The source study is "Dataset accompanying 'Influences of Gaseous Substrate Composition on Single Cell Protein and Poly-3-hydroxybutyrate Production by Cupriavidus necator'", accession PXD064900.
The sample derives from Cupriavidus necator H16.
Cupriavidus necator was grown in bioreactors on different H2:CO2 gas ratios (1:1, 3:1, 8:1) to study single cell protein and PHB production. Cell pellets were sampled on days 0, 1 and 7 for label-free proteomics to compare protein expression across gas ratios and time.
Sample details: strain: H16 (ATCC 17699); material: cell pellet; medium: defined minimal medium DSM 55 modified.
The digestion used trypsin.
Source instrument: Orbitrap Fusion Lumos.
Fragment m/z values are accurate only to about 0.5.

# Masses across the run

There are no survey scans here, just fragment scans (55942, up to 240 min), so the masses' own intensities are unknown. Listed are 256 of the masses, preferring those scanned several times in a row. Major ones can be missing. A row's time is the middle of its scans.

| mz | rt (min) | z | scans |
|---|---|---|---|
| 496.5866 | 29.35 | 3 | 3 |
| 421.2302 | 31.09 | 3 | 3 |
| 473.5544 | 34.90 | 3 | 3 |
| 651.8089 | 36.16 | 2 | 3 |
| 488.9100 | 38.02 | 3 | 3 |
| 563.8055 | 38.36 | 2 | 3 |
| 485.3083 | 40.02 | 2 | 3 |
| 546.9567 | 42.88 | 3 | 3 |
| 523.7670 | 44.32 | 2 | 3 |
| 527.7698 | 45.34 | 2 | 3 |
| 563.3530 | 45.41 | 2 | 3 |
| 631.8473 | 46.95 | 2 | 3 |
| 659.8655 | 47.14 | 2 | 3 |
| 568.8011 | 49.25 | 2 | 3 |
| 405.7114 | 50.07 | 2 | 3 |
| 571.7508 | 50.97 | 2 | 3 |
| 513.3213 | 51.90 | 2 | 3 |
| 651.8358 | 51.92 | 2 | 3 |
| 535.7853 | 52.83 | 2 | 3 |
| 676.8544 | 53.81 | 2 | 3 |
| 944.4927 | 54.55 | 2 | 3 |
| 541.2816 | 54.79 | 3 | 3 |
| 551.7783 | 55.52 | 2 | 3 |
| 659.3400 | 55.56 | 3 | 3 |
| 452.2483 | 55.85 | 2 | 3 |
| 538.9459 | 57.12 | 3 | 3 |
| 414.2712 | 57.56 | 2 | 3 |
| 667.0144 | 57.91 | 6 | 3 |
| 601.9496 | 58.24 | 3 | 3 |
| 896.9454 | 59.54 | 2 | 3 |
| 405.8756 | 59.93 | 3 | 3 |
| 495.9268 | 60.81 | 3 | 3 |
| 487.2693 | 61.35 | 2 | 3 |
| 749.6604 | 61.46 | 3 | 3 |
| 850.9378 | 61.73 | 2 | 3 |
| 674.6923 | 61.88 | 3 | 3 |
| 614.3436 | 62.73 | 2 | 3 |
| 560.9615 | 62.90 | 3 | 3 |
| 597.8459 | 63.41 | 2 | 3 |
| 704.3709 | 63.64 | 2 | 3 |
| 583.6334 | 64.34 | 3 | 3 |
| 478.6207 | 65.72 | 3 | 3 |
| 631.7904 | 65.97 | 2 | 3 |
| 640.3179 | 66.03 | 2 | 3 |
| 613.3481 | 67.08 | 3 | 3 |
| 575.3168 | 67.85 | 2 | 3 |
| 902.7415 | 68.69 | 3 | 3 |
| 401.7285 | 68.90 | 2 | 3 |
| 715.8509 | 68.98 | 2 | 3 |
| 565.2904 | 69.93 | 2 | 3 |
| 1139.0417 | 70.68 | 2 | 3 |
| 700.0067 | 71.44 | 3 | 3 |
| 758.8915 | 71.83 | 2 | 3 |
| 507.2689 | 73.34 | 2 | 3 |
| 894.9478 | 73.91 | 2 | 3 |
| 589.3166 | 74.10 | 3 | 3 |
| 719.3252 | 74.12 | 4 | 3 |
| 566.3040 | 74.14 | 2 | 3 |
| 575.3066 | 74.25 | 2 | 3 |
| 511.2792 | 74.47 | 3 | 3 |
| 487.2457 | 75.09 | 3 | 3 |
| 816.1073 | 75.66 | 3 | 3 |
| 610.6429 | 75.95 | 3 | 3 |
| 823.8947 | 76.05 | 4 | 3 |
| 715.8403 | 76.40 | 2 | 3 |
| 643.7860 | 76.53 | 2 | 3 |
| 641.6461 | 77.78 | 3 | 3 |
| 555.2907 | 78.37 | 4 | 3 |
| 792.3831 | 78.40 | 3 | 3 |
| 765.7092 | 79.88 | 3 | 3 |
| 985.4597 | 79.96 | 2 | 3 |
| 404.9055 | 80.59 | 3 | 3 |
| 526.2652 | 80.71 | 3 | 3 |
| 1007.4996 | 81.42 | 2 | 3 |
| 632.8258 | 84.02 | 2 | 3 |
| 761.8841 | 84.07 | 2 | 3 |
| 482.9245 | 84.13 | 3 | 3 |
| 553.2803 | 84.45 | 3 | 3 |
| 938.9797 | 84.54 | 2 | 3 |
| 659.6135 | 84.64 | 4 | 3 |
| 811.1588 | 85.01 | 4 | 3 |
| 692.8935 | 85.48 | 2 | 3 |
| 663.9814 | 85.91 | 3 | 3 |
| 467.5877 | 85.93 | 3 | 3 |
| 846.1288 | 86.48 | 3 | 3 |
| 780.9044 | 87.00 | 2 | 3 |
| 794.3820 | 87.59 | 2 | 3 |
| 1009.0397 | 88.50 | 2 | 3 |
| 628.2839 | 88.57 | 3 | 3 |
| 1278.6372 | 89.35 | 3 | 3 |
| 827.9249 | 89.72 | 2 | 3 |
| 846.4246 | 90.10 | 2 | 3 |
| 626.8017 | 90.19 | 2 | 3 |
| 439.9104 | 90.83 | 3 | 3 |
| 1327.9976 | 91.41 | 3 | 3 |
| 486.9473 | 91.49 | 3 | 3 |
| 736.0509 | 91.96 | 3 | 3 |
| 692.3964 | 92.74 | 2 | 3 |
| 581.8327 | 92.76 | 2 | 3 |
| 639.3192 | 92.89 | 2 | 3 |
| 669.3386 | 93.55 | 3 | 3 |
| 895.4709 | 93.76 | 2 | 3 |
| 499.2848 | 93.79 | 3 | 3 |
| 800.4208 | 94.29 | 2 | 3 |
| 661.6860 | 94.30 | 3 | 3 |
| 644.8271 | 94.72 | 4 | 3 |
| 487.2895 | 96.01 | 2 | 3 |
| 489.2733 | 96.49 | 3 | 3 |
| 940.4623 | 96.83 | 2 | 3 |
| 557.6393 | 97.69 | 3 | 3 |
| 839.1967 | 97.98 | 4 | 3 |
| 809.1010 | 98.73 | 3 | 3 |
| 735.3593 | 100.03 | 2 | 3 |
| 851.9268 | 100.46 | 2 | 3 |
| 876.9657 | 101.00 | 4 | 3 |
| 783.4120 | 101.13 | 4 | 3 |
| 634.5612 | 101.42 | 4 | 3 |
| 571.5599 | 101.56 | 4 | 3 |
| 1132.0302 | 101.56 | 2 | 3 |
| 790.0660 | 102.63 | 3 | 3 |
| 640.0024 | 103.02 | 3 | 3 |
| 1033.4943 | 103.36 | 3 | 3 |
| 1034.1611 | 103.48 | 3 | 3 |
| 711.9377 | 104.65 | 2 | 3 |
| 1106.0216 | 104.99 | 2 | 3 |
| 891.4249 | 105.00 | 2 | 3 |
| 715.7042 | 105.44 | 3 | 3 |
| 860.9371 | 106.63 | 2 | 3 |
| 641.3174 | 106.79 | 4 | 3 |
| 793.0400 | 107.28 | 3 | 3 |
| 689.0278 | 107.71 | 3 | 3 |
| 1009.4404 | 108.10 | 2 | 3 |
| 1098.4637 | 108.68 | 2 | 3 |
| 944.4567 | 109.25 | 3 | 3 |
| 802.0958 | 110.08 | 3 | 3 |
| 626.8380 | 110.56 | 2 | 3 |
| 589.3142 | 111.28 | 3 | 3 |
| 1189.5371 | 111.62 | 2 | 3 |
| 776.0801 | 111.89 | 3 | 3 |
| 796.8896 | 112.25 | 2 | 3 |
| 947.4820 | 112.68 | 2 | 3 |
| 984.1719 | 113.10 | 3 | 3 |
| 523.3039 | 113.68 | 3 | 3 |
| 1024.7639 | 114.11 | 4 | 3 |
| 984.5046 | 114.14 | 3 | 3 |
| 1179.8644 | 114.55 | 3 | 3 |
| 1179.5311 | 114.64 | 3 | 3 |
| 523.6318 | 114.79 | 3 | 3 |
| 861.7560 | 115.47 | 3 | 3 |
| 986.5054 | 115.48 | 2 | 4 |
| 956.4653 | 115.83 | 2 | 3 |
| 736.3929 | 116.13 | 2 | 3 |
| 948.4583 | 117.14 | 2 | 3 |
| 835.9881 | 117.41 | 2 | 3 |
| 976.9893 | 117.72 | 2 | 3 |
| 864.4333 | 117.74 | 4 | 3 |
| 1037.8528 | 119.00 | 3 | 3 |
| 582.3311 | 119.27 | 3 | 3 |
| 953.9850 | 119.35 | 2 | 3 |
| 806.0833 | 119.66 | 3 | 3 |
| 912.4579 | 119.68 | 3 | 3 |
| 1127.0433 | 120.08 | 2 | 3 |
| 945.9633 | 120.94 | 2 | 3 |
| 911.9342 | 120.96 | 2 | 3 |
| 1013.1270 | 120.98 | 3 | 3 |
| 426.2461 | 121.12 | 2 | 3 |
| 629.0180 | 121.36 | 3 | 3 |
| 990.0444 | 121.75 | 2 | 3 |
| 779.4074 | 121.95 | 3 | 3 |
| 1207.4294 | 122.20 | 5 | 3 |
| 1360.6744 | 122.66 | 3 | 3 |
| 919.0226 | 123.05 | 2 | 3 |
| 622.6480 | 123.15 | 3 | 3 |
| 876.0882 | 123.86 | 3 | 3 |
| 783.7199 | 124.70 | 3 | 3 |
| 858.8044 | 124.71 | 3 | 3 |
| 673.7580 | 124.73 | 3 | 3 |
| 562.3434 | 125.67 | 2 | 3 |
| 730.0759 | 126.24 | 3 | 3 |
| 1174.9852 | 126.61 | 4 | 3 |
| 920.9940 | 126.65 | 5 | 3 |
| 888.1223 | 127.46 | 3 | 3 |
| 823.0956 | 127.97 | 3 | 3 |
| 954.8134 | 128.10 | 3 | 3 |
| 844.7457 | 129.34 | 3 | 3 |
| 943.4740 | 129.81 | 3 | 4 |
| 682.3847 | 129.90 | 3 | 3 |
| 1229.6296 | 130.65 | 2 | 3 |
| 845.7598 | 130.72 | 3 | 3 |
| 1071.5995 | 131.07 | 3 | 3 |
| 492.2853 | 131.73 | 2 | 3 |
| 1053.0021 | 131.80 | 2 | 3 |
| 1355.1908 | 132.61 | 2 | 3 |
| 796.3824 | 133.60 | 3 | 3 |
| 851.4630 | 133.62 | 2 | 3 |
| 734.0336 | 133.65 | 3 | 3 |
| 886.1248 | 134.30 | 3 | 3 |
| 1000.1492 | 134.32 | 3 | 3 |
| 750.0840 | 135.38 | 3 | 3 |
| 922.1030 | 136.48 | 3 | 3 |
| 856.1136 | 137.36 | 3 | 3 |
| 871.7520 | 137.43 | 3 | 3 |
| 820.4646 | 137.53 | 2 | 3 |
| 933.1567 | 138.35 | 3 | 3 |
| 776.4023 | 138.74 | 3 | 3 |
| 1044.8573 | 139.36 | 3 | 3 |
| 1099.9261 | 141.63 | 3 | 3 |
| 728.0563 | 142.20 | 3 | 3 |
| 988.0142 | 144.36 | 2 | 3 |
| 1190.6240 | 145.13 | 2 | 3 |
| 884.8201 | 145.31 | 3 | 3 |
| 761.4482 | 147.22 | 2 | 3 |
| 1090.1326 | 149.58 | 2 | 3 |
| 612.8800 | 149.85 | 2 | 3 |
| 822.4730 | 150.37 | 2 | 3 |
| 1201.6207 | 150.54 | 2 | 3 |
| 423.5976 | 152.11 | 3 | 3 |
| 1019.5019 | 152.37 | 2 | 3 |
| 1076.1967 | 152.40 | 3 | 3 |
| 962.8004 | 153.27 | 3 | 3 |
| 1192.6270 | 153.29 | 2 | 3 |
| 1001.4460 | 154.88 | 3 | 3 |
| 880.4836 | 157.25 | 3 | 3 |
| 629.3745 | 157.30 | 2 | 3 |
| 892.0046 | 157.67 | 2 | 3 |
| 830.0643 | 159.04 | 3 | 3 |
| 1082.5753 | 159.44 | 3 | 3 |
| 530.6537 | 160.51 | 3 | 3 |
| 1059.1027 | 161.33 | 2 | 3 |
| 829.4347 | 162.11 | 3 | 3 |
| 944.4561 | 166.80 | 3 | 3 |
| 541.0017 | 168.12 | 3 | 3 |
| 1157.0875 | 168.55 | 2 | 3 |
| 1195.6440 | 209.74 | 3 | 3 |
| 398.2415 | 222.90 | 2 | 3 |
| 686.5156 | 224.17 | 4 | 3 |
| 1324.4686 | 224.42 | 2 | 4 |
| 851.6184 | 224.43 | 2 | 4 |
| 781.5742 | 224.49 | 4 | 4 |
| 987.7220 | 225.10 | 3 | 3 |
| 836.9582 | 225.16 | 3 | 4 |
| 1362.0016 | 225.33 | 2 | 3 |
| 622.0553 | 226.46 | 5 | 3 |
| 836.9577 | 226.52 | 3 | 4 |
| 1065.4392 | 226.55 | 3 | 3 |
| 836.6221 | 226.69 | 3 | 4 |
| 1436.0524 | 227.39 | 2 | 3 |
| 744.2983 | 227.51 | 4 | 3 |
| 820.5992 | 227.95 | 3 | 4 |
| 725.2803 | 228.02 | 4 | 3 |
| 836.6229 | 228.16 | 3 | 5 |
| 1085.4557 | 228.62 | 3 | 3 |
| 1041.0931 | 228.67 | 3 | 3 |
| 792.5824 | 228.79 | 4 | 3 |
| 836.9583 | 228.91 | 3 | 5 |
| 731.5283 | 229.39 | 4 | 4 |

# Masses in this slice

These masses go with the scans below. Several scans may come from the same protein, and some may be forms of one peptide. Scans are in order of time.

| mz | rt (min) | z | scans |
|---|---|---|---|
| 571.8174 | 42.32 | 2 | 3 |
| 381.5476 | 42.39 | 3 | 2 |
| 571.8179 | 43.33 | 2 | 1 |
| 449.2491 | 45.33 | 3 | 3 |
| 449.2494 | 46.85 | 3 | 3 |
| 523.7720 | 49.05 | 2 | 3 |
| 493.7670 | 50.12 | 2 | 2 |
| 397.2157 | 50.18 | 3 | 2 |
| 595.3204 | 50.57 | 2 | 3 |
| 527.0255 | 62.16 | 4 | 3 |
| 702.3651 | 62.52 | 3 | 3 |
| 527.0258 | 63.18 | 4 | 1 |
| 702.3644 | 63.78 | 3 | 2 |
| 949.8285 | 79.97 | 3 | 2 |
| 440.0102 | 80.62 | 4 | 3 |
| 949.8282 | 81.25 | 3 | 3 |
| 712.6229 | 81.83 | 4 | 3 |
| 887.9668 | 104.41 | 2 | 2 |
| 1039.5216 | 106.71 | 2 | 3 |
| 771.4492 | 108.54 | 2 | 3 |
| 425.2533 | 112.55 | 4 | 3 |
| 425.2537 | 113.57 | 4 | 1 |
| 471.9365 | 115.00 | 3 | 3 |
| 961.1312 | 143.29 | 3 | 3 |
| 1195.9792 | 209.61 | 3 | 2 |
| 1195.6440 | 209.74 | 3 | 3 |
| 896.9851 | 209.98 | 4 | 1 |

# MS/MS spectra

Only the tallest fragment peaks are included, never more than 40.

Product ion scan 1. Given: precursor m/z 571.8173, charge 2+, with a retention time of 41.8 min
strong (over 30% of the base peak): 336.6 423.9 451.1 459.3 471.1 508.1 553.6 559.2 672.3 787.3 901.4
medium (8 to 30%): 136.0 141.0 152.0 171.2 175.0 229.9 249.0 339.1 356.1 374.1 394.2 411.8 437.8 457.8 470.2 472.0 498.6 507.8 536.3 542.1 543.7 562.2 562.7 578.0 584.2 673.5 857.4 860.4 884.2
Best candidate: AGLNDLGQAKR
Probability correct: 0.99
From: Chaperonin GroEL (groEL, Q0KDR7)
Labelled peaks: y1 (175.0); y6++ (336.6); b4-NH3 (339.1); b4 (356.1); y3 (374.1); y7++ (394.2); y8++ (451.1); b5 (471.1); b5 M+1 (472.0); y9++ (508.1); y10++ (536.3); y5 (559.2); precursor-H2O++ (562.7); b6 (584.2); y6 (672.3); y7 (787.3); y8 (901.4)

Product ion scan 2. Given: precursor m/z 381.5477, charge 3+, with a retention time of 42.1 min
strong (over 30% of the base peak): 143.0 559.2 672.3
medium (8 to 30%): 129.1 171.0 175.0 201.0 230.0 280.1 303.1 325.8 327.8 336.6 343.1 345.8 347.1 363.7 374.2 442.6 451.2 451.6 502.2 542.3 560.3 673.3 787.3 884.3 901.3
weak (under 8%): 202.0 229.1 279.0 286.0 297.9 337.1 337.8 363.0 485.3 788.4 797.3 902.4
Same neutral mass as scan 1, in a different charge state and at about the same time. The peaks in common include that scan's y1, y3, y5, y6, y6++, y7, y8 and y8++.
Best candidate: AGLNDLGQAKR
Probability correct: 0.99
From: Chaperonin GroEL (groEL, Q0KDR7)
Labelled peaks: b2 (129.1); y1 (175.0); y5++ (280.1); y2-NH3 (286.0); y2 (303.1); y6++ (336.6); y3 (374.2); y8-NH3++ or y8-H2O++ (442.6); y8++ (451.2); y4 (502.2); y5 (559.2); y5 M+1 (560.3); y6 (672.3); y6 M+1 (673.3); y7 (787.3); y7 M+1 (788.4); y8 (901.3); y8 M+1 (902.4)

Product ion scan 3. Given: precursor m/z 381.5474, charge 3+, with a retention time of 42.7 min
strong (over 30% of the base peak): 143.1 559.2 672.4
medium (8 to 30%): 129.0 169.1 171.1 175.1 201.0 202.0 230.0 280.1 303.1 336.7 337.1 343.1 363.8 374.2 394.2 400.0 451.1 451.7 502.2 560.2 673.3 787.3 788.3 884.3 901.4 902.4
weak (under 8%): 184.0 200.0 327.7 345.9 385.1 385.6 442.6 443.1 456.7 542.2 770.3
The same neutral mass as scan 1, at another charge. The peaks in common include that scan's y3, y5, y6, y6++, y7, y7++, y8 and y8++.
Best candidate: AGLNDLGQAKR
Probability correct: 0.99
From: Chaperonin GroEL (groEL, Q0KDR7)
Labelled peaks: b2 (129.0); y1 (175.1); y5++ (280.1); y2 (303.1); y6-H2O++ (327.7); y6++ (336.7); y3 (374.2); y7++ (394.2); y8++ (451.1); y4 (502.2); y5-NH3 (542.2); y5 (559.2); y5 M+1 (560.2); y6 (672.4); y6 M+1 (673.3); y7-NH3 (770.3); y7 (787.3); y7 M+1 (788.3); y8 (901.4)

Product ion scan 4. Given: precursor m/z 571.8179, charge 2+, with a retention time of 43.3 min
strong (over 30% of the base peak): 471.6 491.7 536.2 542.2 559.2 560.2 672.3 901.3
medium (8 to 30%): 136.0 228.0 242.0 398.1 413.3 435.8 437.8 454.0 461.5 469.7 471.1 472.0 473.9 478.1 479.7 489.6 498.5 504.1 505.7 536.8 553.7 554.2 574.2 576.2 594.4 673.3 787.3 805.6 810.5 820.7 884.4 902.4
Same neutral mass as scan 2, in a different charge state. The peaks in common include that scan's y5, y6, y7 and y8.
Best candidate: AGLNDLGQAKR
Probability correct: 0.99
From: Chaperonin GroEL (groEL, Q0KDR7)
Labelled peaks: b3 (242.0); b5-NH3 (454.0); b5 (471.1); y10++ (536.2); y5-NH3 (542.2); y5 (559.2); y5 M+1 (560.2); y6 (672.3); y6 M+1 (673.3); y7 (787.3); y8-NH3 (884.4); y8 (901.3); y8 M+1 (902.4)

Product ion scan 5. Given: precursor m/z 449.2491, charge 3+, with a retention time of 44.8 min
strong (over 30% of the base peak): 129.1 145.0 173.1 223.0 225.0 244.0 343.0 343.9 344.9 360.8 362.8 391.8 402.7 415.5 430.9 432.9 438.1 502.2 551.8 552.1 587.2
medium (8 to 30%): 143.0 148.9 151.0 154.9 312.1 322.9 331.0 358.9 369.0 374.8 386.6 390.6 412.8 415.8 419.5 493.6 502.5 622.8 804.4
Best candidate: TAAVKAPGFGDRR
Probability correct: 0.99
From: Chaperonin GroEL (groEL, Q0KDR7)
Labelled peaks: a2 (145.0); b2-H2O (154.9); b2 (173.1); b3 (244.0); y2 (331.0); b4 (343.0); y7++ (402.7); y12+++ (415.8); y8++ (438.1); y9++ (502.2); y10++ (551.8); y11++ (587.2); y12++ (622.8); y7 (804.4)

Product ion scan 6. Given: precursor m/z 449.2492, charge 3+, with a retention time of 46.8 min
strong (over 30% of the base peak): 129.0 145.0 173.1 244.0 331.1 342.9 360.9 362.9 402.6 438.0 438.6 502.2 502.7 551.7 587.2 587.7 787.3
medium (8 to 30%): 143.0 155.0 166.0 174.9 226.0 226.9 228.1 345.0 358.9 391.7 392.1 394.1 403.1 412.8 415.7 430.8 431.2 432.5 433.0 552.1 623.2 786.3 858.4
Same precursor as scan 5, but 2 min later. Shared peaks include that scan's y2, y7++, y8++, y9++, y10++, y11++, y12++ and y12+++.
Best candidate: TAAVKAPGFGDRR
Probability correct: 0.99
From: Chaperonin GroEL (groEL, Q0KDR7)
Labelled peaks: a2 (145.0); b2-H2O (155.0); y2++ (166.0); b2 (173.1); y1 (174.9); b3-H2O (226.0); b3 (244.0); y2 (331.1); y11+++ (392.1); y7++ (402.6); y12+++ (415.7); y8++ (438.0); y9++ (502.2); y10++ (551.7); y11++ (587.2); y12++ (623.2); y7-H2O (786.3); y8-NH3 (858.4)

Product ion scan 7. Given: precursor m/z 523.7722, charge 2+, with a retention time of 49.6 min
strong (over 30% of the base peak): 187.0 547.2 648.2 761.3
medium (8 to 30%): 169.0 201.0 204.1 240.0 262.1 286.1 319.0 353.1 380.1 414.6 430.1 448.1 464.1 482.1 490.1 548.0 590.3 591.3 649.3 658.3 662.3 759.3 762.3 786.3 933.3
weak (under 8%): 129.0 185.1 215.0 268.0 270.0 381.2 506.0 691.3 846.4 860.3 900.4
Best candidate: EGVITVEDGK
Probability correct: 0.99
From: Chaperonin GroEL (groEL, Q0KDR7)
Labelled peaks: y1-H2O (129.0); b2-H2O (169.0); b2 (187.0); y2 (204.1); b3-H2O (268.0); b3 (286.1); y3 (319.0); y4 (448.1); y5 (547.2); y6 (648.2); y6 M+1 (649.3); y7 (761.3); y7 M+1 (762.3); y8 (860.3)

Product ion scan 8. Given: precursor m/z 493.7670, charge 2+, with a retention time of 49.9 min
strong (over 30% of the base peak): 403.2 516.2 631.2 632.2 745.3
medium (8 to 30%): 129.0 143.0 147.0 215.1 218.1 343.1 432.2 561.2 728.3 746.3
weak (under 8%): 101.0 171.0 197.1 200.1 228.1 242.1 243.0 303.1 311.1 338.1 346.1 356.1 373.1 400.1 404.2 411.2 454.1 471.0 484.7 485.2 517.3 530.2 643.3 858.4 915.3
Compared with scan 1, the neutral mass is about 156.10 Da lighter. Recurring here: scan 1's b4 and b5. Moved by the same mass: scan 1's y3 to 218.1 (y2 here), y5 to 403.2 (y4 here), y6 to 516.2 (y5 here), y7 to 631.2 (y6 here), y8 to 745.3 (y7 here).
Best candidate: AGLNDLGQAK
Probability correct: 0.99
From: Chaperonin GroEL (groEL, Q0KDR7)
Labelled peaks: a2 (101.0); b2 (129.0); y1 (147.0); y2-H2O (200.1); y2 (218.1); b3 (242.1); b4-H2O (338.1); y3 (346.1); b4 (356.1); y7++ (373.1); y4 (403.2); y4 M+1 (404.2); b5-NH3 (454.1); b5 (471.0); y5 (516.2); y5 M+1 (517.3); y6 (631.2); y7-NH3 (728.3); y7 (745.3); y7 M+1 (746.3); y8 (858.4); y9 (915.3)

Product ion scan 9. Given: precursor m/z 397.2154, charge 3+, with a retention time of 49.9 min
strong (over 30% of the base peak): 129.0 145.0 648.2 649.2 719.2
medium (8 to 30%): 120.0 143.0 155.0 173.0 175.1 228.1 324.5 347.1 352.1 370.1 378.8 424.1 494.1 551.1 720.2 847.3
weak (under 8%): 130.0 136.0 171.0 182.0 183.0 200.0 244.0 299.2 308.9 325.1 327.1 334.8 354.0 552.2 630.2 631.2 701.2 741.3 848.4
Relative to scan 5, this peptide measures about 156.10 Da lighter. Recurring here: that scan's b2 and b3. Moved by the same mass, divided by the ion's charge: that scan's y2 to 175.1 (y1 here), y7 to 648.2 (y6 here), y7++ to 324.5 (y6++ here), y9++ to 424.1 (y8++ here).
Best candidate: TAAVKAPGFGDR
Probability correct: 0.99
From: Chaperonin GroEL (groEL, Q0KDR7)
Labelled peaks: immonium F (120.0); a2 (145.0); b2-H2O (155.0); b2 (173.0); y1 (175.1); b3 (244.0); y6++ (324.5); y3 (347.1); y8++ (424.1); y4 (494.1); y5 (551.1); y5 M+1 (552.2); y6-H2O (630.2); y6-NH3 (631.2); y6 (648.2); y6 M+1 (649.2); y7 (719.2); y7 M+1 (720.2); y8 (847.3); y8 M+1 (848.4)

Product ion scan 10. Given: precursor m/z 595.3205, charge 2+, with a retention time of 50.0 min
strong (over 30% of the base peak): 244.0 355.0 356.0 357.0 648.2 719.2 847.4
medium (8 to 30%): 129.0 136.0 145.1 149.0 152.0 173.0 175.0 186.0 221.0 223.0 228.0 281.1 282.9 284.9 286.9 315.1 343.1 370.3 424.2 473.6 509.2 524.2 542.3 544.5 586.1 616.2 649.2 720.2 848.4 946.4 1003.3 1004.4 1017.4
The same neutral mass as scan 9, in a different charge state and at about the same time. The peaks in common include that scan's b2, b3, y1, y6, y7, y8 and y8++.
Best candidate: TAAVKAPGFGDR
Probability correct: 0.99
From: Chaperonin GroEL (groEL, Q0KDR7)
Labelled peaks: a2 (145.1); b2 (173.0); y1 (175.0); b3 (244.0); a4 (315.1); b4 (343.1); y8++ (424.2); y9++ (473.6); y10++ (509.2); b6-H2O (524.2); b6 (542.3); precursor-H2O++ (586.1); y6 (648.2); y6 M+1 (649.2); y7 (719.2); y7 M+1 (720.2); y8 (847.4); y8 M+1 (848.4); y9 (946.4); y10 (1017.4)

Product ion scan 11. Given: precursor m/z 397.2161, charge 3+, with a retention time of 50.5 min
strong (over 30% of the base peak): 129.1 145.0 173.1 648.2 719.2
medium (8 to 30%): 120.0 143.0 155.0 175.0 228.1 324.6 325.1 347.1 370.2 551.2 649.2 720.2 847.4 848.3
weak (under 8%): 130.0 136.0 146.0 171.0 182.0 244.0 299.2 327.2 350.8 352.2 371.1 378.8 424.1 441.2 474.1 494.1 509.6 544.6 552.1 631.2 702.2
Same neutral mass as scan 10, at another charge and at about the same time. Shared peaks include scan 10's b2, b3, y1, y6, y7, y8, y8++ and y10++.
Best candidate: TAAVKAPGFGDR
Probability correct: 0.99
From: Chaperonin GroEL (groEL, Q0KDR7)
Labelled peaks: immonium F (120.0); a2 (145.0); b2-H2O (155.0); b2 (173.1); y1 (175.0); b3 (244.0); y6++ (324.6); y3 (347.1); y8++ (424.1); y4 (494.1); y10++ (509.6); y11++ (544.6); y5 (551.2); y5 M+1 (552.1); y6-NH3 (631.2); y6 (648.2); y6 M+1 (649.2); y7-NH3 (702.2); y7 (719.2); y7 M+1 (720.2); y8 (847.4); y8 M+1 (848.3)

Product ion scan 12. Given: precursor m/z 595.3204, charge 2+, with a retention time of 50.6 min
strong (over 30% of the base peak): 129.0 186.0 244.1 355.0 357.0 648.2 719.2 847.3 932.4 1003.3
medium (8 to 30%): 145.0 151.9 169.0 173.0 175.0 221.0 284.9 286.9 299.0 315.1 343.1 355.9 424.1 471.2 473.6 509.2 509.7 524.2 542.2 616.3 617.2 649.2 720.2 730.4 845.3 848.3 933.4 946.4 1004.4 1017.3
Same precursor as scan 10. Shared peaks include that scan's y1, y6, y7, y8, y8++, y9, y9++ and y10.
Best candidate: TAAVKAPGFGDR
Probability correct: 0.99
From: Chaperonin GroEL (groEL, Q0KDR7)
Labelled peaks: a2 (145.0); b2 (173.0); y1 (175.0); b3 (244.1); a4 (315.1); b4 (343.1); y8++ (424.1); b5 (471.2); y9++ (473.6); y10++ (509.7); b6-H2O (524.2); b6 (542.2); y6 (648.2); y6 M+1 (649.2); y7 (719.2); y7 M+1 (720.2); y8 (847.3); y8 M+1 (848.3); y9 (946.4); y10 (1017.3)

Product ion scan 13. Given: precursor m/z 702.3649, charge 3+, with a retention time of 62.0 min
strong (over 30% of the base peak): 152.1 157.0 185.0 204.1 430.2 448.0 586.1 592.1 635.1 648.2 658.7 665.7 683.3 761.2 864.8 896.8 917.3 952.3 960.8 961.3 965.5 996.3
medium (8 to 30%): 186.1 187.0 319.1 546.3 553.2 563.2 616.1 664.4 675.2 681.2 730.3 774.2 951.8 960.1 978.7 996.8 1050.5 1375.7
Relative to scan 7, the neutral mass is about 1058.54 Da heavier. The peaks in common include that scan's y2, y3, y4, y6 and y7.
Best candidate: IAEAM[Oxidation]DKVGKEGVITVEDGK
Probability correct: 0.99
From: Chaperonin GroEL (groEL, Q0KDR7)
Labelled peaks: a2 (157.0); b2 (185.0); y2 (204.1); y3 (319.1); y4 (448.0); b16+++ (553.2); y12++ (616.1); y6 (648.2); y13++ (665.7); y14++ (730.3); y7 (761.2); y17++ (896.8); y9 (917.3); b18++ or y18-H2O++ (951.8); y18++ (960.8); y19++ (996.3)

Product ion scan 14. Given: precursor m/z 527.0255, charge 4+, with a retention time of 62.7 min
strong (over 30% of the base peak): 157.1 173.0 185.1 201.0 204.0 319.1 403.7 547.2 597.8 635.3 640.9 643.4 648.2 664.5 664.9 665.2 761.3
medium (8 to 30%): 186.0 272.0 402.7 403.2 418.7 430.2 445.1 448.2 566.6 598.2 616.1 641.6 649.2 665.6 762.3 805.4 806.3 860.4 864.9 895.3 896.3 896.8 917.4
Same neutral mass as scan 13, at another charge. Recurring here: scan 13's y2, y3, y4, y6, y7, y9, y12++ and y17++.
Best candidate: IAEAM[Oxidation]DKVGKEGVITVEDGK
Probability correct: 0.99
From: Chaperonin GroEL (groEL, Q0KDR7)
Labelled peaks: a2 (157.1); b2 (185.1); y2 (204.0); y3 (319.1); y4-H2O (430.2); y4 (448.2); y5 (547.2); y17+++ (598.2); y12++ (616.1); y18+++ (640.9); y6 (648.2); y6 M+1 (649.2); y19+++ (664.9); y7 (761.3); y7 M+1 (762.3); y8 (860.4); y17++ (896.3); y9 (917.4)

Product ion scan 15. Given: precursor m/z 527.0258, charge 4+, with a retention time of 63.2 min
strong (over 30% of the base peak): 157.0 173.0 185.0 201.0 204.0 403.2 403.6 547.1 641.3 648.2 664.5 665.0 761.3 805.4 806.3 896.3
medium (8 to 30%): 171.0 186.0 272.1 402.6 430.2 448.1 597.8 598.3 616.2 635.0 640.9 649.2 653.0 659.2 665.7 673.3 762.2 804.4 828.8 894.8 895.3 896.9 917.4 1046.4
The same precursor as scan 14. Recurring here: that scan's y6, y7, y9, y12++, y17++, y17+++, y18+++ and y19+++.
Best candidate: IAEAM[Oxidation]DKVGKEGVITVEDGK
Probability correct: 0.99
From: Chaperonin GroEL (groEL, Q0KDR7)
Labelled peaks: a2 (157.0); b2 (185.0); y2 (204.0); y4-H2O (430.2); y4 (448.1); y5 (547.1); y17+++ (597.8); y12++ (616.2); y18+++ (641.3); y6 (648.2); y6 M+1 (649.2); y19+++ (665.0); b13++ (673.3); y7 (761.3); y7 M+1 (762.2); y17++ (896.3); y9 (917.4); y10 (1046.4)

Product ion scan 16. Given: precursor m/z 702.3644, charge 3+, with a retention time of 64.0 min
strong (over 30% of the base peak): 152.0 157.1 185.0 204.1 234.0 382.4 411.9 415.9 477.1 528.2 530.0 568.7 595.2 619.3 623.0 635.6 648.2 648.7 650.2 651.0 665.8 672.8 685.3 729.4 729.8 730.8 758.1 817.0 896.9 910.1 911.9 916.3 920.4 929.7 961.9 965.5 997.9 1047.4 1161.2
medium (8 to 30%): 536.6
The same precursor as scan 13, but 2 min later. Shared peaks include scan 13's b2, y2, y6, y13++ and y17++.
Best candidate: IAEAM[Oxidation]DKVGKEGVITVEDGK
Probability correct: 0.99
From: Chaperonin GroEL (groEL, Q0KDR7)
Labelled peaks: a2 (157.1); b2 (185.0); y2 (204.1); b11++ (595.2); y6 (648.2); y13++ (665.8); b13++ (672.8); b14++ (729.4); y17++ (896.9)

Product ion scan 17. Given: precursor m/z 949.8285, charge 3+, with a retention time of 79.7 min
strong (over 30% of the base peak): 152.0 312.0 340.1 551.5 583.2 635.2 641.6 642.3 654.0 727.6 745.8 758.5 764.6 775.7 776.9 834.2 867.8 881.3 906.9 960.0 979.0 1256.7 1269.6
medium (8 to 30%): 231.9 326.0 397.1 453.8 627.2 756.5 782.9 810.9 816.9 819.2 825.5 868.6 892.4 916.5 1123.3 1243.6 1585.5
Best candidate: VSKPTTTSKEIAQVGAISANSDTSIGER
Probability correct: 0.60
From: Chaperonin GroEL (groEL, Q0KDR7), if the peptide is right
Labelled peaks: y22+++ (745.8); b15++ (764.6); b12 (1243.6)

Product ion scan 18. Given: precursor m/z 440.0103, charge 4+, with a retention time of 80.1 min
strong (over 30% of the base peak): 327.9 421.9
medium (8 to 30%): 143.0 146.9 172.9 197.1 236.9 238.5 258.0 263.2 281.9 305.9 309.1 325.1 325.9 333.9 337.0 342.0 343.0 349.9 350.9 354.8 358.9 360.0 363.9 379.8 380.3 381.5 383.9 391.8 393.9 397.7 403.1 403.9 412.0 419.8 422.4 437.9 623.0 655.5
Best candidate: GILKTAAVKAPGFGDRR
Probability correct: 0.99
From: Chaperonin GroEL (groEL, Q0KDR7)
Labelled peaks: b7++ (327.9); y12++ (623.0); b7 (655.5)

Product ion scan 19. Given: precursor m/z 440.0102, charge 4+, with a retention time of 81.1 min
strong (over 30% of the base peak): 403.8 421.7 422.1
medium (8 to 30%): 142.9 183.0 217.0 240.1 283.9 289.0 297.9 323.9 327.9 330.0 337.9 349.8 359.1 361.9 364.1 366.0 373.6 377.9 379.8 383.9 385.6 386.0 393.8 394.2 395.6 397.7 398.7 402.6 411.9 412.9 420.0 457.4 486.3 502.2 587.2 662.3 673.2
Best candidate: GILKTAAVKAPGFGDRR
Probability correct: 0.90
From: Chaperonin GroEL (groEL, Q0KDR7)
Labelled peaks: b8++ (377.9); y9++ (502.2)

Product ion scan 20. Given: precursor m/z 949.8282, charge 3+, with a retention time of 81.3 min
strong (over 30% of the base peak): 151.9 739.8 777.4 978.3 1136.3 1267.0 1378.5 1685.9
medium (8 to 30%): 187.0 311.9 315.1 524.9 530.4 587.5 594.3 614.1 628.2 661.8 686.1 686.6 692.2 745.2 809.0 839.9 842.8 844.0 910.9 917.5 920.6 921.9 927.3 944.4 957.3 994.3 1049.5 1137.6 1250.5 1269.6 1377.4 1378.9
Best candidate: VSKPTTTSKEIAQVGAISANSDTSIGER
Probability correct: 0.90
From: Chaperonin GroEL (groEL, Q0KDR7)
Labelled peaks: b2 (187.0); b3 (315.1); b10++ (530.4); b6 (614.1); b13++ (686.6); y22+++ (745.2); y7 (777.4); y9 (978.3); y10 (1049.5); y11 (1136.3); y25++ (1267.0); y14 (1377.4)

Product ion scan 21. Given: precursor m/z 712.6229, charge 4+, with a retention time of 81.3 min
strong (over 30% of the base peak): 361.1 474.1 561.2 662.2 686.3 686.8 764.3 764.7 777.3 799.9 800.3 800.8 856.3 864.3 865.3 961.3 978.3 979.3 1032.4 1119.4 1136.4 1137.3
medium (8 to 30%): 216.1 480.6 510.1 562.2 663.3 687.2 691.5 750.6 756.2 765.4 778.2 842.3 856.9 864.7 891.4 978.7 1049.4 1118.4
The same neutral mass as scan 20, at another charge and at about the same time. Recurring here: scan 20's b13++, y7, y9, y10 and y11.
Best candidate: VSKPTTTSKEIAQVGAISANSDTSIGER
Probability correct: 0.90
From: Chaperonin GroEL (groEL, Q0KDR7)
Labelled peaks: y3 (361.1); y4 (474.1); b15+++ (510.1); y5 (561.2); y5 M+1 (562.2); y6 (662.2); y6 M+1 (663.3); b13++ (686.8); b15++ (764.3); y7 (777.3); y7 M+1 (778.2); b16++ (799.9); b17++ (856.3); y8 (864.3); b18-NH3++ or b18-H2O++ (891.4); y9 (978.3); y10-NH3 (1032.4); y10 (1049.4); y11-H2O (1118.4); y11 (1136.4); y11 M+1 (1137.3)

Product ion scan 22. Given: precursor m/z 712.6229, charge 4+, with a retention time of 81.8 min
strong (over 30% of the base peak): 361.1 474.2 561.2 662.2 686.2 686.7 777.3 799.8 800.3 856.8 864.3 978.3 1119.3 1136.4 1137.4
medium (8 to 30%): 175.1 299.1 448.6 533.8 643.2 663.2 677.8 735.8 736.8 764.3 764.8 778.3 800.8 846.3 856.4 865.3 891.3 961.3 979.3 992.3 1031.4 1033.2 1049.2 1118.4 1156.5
Same precursor as scan 21. Recurring here: scan 21's y3, y4, y5, y6, y7, y8, y9 and y11.
Best candidate: VSKPTTTSKEIAQVGAISANSDTSIGER
Probability correct: 0.99
From: Chaperonin GroEL (groEL, Q0KDR7)
Labelled peaks: y1 (175.1); y3 (361.1); y4 (474.2); b16+++ (533.8); y5 (561.2); y6 (662.2); y6 M+1 (663.2); b13++ (686.2); b14++ (735.8); b15++ (764.3); y7 (777.3); y7 M+1 (778.3); b16++ (799.8); y8-H2O (846.3); b17++ (856.8); y8 (864.3); y8 M+1 (865.3); y9-NH3 (961.3); y9 (978.3); y9 M+1 (979.3); b20++ (992.3); y10-H2O (1031.4); y11-H2O (1118.4); y11 (1136.4); y11 M+1 (1137.4)

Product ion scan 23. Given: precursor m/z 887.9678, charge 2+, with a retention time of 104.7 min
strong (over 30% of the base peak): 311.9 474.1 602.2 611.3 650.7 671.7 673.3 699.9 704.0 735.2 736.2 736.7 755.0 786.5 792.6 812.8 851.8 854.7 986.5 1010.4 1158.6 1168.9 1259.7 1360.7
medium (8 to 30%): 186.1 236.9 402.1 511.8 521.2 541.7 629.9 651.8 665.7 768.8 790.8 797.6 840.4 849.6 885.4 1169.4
Best candidate: NAGDGTTTATVLAQSIVR
Probability correct: 0.99
From: Chaperonin GroEL (groEL, Q0KDR7)
Labelled peaks: b2 (186.1); y4 (474.1); y5 (602.2); y6 (673.3); y7 (786.5); y8 (885.4); y9 (986.5); y11 (1158.6); y12 (1259.7); y13 (1360.7)

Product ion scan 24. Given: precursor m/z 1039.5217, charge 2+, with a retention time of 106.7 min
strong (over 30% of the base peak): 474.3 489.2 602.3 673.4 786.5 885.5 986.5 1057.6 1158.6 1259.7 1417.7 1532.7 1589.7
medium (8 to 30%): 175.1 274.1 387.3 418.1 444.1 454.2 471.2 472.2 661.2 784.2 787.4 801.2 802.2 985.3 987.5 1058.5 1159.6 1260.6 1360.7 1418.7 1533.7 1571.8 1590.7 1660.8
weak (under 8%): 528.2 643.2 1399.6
Relative to scan 23, the neutral mass is about 303.11 Da heavier. Recurring here: scan 23's y5, y6, y7, y8, y9, y11, y12 and y13. Moved by the same mass: that scan's b2 to 489.2 (b5 here).
Best candidate: TSDNAGDGTTTATVLAQSIVR
Probability correct: 0.99
From: Chaperonin GroEL (groEL, Q0KDR7)
Labelled peaks: y1 (175.1); y2 (274.1); y3 (387.3); b4 (418.1); b5-H2O (471.2); b5-NH3 (472.2); y4 (474.3); b5 (489.2); b6-H2O (528.2); y5 (602.3); b7-H2O (643.2); b7 (661.2); y6 (673.4); y7 (786.5); y7 M+1 (787.4); b9-H2O (801.2); b9-NH3 (802.2); y8 (885.5); y9 (986.5); y9 M+1 (987.5); y10 (1057.6); y10 M+1 (1058.5); y11 (1158.6); y11 M+1 (1159.6); y12 (1259.7); y12 M+1 (1260.6); y13 (1360.7); y14-H2O (1399.6); y14 (1417.7); y14 M+1 (1418.7); y15 (1532.7); y15 M+1 (1533.7); y16-H2O (1571.8); y16 (1589.7); y16 M+1 (1590.7); y17 (1660.8)

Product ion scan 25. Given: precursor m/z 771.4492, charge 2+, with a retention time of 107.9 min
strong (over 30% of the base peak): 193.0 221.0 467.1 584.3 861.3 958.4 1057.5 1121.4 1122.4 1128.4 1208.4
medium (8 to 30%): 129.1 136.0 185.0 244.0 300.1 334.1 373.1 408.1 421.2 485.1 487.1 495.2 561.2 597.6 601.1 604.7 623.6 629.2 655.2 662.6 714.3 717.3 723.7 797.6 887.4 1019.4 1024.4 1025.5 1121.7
Best candidate: GIDKAVAAAVEELKK
Probability correct: 0.99
From: Chaperonin GroEL (groEL, Q0KDR7)
Labelled peaks: y1-H2O (129.1); b5-H2O (467.1); b5 (485.1); b6 (584.3); y5-NH3 (629.2); b7 (655.2); y8 (887.4); y9 (958.4); b11 (1025.5); y10 (1057.5); y11 (1128.4)

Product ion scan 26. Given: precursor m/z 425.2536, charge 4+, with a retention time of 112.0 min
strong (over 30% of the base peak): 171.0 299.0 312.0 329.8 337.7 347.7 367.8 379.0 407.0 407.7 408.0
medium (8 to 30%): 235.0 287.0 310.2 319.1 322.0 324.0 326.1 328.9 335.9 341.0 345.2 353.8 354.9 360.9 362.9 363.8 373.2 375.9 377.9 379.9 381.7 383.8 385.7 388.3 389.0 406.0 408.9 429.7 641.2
Best candidate: RGIDKAVAAAVEELKK
Probability correct: 0.90
From: Chaperonin GroEL (groEL, Q0KDR7)
Labelled peaks: b3-NH3 (310.2); y3 (388.3); b6 (641.2)

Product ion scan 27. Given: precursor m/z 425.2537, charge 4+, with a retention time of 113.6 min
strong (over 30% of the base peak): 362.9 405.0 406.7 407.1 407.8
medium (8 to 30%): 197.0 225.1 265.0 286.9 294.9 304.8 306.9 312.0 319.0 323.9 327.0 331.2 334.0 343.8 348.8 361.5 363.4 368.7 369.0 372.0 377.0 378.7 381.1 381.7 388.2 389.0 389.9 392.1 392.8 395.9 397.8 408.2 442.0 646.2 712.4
Best candidate: RGIDKAVAAAVEELKK
Probability correct: 0.95
From: Chaperonin GroEL (groEL, Q0KDR7)
Labelled peaks: b2-NH3 (197.0); b3 (327.0); y3 (388.2); b8++ (406.7); b4 or b9++ (442.0); y5 (646.2); b14++ (712.4)

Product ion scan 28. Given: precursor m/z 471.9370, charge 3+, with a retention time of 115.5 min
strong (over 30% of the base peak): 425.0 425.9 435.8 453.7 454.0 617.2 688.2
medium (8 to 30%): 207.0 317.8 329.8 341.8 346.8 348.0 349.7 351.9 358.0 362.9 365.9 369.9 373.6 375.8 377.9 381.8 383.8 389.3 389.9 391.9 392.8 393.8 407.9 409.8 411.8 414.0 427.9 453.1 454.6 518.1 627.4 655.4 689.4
Best candidate: GIDKAVAAAVEELK
Probability correct: 0.90
From: Chaperonin GroEL (groEL, Q0KDR7)
Labelled peaks: y3 (389.3); b4 (414.0); y4 (518.1); y5 (617.2); b7 (655.4); y6 (688.2); y6 M+1 (689.4)

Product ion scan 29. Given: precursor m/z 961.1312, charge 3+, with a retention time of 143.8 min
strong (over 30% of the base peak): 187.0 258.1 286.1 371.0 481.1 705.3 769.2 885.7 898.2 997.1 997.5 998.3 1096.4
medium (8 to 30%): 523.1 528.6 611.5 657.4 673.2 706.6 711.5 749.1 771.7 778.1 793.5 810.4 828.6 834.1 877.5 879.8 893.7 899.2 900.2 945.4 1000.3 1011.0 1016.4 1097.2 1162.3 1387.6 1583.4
Best candidate: EGVITVEDGKSLADELEVVEGM[Oxidation]QFDR
Probability correct: 0.90
From: Chaperonin GroEL (groEL, Q0KDR7)
Labelled peaks: b2 (187.0); a3 (258.1); b3 (286.1); y6 (769.2); y22+++ or b16++ (828.6); y7 (898.2); y7 M+1 (899.2); y8 (997.5); y18-H2O++ (1011.0); y9 (1096.4); y9 M+1 (1097.2)

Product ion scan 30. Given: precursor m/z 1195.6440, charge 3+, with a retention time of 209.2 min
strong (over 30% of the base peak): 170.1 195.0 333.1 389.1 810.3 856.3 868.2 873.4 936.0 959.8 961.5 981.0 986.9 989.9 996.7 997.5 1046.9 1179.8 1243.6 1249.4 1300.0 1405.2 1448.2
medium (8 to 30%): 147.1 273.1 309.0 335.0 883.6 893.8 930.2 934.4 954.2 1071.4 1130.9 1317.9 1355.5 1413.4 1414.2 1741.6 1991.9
Best candidate: AM[Oxidation]LEDIAILTGGTVIAEEIGLTLEKAGLNDLGQAK isolated at M+1
Probability correct: 0.60
From: Chaperonin GroEL (groEL, Q0KDR7), if the peptide is right
Labelled peaks: y1 (147.1); b8 (873.4); y18++ (936.0); y10 or b9 (986.9); y12 (1243.6); y25++ (1249.4); y26++ or b25++ (1300.0); y29++ (1448.2)

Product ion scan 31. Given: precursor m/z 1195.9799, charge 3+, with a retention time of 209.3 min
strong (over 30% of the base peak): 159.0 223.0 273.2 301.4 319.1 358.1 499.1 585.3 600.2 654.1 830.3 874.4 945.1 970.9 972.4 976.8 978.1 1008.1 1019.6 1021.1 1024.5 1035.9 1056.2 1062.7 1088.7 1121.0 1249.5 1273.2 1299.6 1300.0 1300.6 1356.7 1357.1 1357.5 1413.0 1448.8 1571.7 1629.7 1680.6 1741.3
Best candidate: no peptide assigned

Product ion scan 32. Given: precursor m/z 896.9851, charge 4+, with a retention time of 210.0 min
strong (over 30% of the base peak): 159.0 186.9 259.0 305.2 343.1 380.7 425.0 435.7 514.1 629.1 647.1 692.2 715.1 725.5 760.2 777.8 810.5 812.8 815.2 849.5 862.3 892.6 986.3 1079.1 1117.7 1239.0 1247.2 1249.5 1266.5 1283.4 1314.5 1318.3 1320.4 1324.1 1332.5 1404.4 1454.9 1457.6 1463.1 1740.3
Best candidate: none found

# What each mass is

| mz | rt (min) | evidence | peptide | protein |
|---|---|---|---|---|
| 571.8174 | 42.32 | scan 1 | AGLNDLGQAKR | groEL |
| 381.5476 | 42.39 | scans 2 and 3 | AGLNDLGQAKR | groEL |
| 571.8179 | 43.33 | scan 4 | AGLNDLGQAKR | groEL |
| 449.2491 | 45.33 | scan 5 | TAAVKAPGFGDRR | groEL |
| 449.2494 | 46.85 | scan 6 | TAAVKAPGFGDRR | groEL |
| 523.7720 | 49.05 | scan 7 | EGVITVEDGK | groEL |
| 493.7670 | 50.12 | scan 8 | AGLNDLGQAK | groEL |
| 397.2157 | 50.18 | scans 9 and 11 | TAAVKAPGFGDR | groEL |
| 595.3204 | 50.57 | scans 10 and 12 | TAAVKAPGFGDR | groEL |
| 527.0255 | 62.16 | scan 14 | IAEAM[Oxidation]DKVGKEGVITVEDGK | groEL |
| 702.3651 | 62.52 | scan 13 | IAEAM[Oxidation]DKVGKEGVITVEDGK | groEL |
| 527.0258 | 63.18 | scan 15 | IAEAM[Oxidation]DKVGKEGVITVEDGK | groEL |
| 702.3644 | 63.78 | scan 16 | IAEAM[Oxidation]DKVGKEGVITVEDGK | groEL |
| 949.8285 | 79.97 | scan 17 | VSKPTTTSKEIAQVGAISANSDTSIGER (uncertain) | groEL, if the peptide is right |
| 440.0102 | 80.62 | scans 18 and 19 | GILKTAAVKAPGFGDRR | groEL |
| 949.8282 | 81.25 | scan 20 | VSKPTTTSKEIAQVGAISANSDTSIGER | groEL |
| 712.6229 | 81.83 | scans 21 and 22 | VSKPTTTSKEIAQVGAISANSDTSIGER | groEL |
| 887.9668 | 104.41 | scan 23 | NAGDGTTTATVLAQSIVR | groEL |
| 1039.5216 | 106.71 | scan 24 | TSDNAGDGTTTATVLAQSIVR | groEL |
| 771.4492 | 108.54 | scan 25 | GIDKAVAAAVEELKK | groEL |
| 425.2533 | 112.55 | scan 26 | RGIDKAVAAAVEELKK | groEL |
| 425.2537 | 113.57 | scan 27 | RGIDKAVAAAVEELKK | groEL |
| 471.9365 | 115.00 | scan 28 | GIDKAVAAAVEELK | groEL |
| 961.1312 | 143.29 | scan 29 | EGVITVEDGKSLADELEVVEGM[Oxidation]QFDR | groEL |
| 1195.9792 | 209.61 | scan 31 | unknown | - |
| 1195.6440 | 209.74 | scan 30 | AM[Oxidation]LEDIAILTGGTVIAEEIGLTLEKAGLNDLGQAK isolated at M+1 (uncertain) | groEL, if the peptide is right |
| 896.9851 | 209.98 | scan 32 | unknown | - |

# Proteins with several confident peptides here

- Scans 1, 2, 3, 4, 5, 6, 7, 8, 9, 10, 11, 12, 13, 14, 15, 16, 18, 19, 20, 21, 22, 23, 24, 25, 26, 27, 28 and 29: 14 peptides of Chaperonin GroEL (groEL, Q0KDR7). These scans cover residues 81-101, 118-197, 269-285 and 312-322 of its 547 residues. Scans 17 and 30 may belong here too.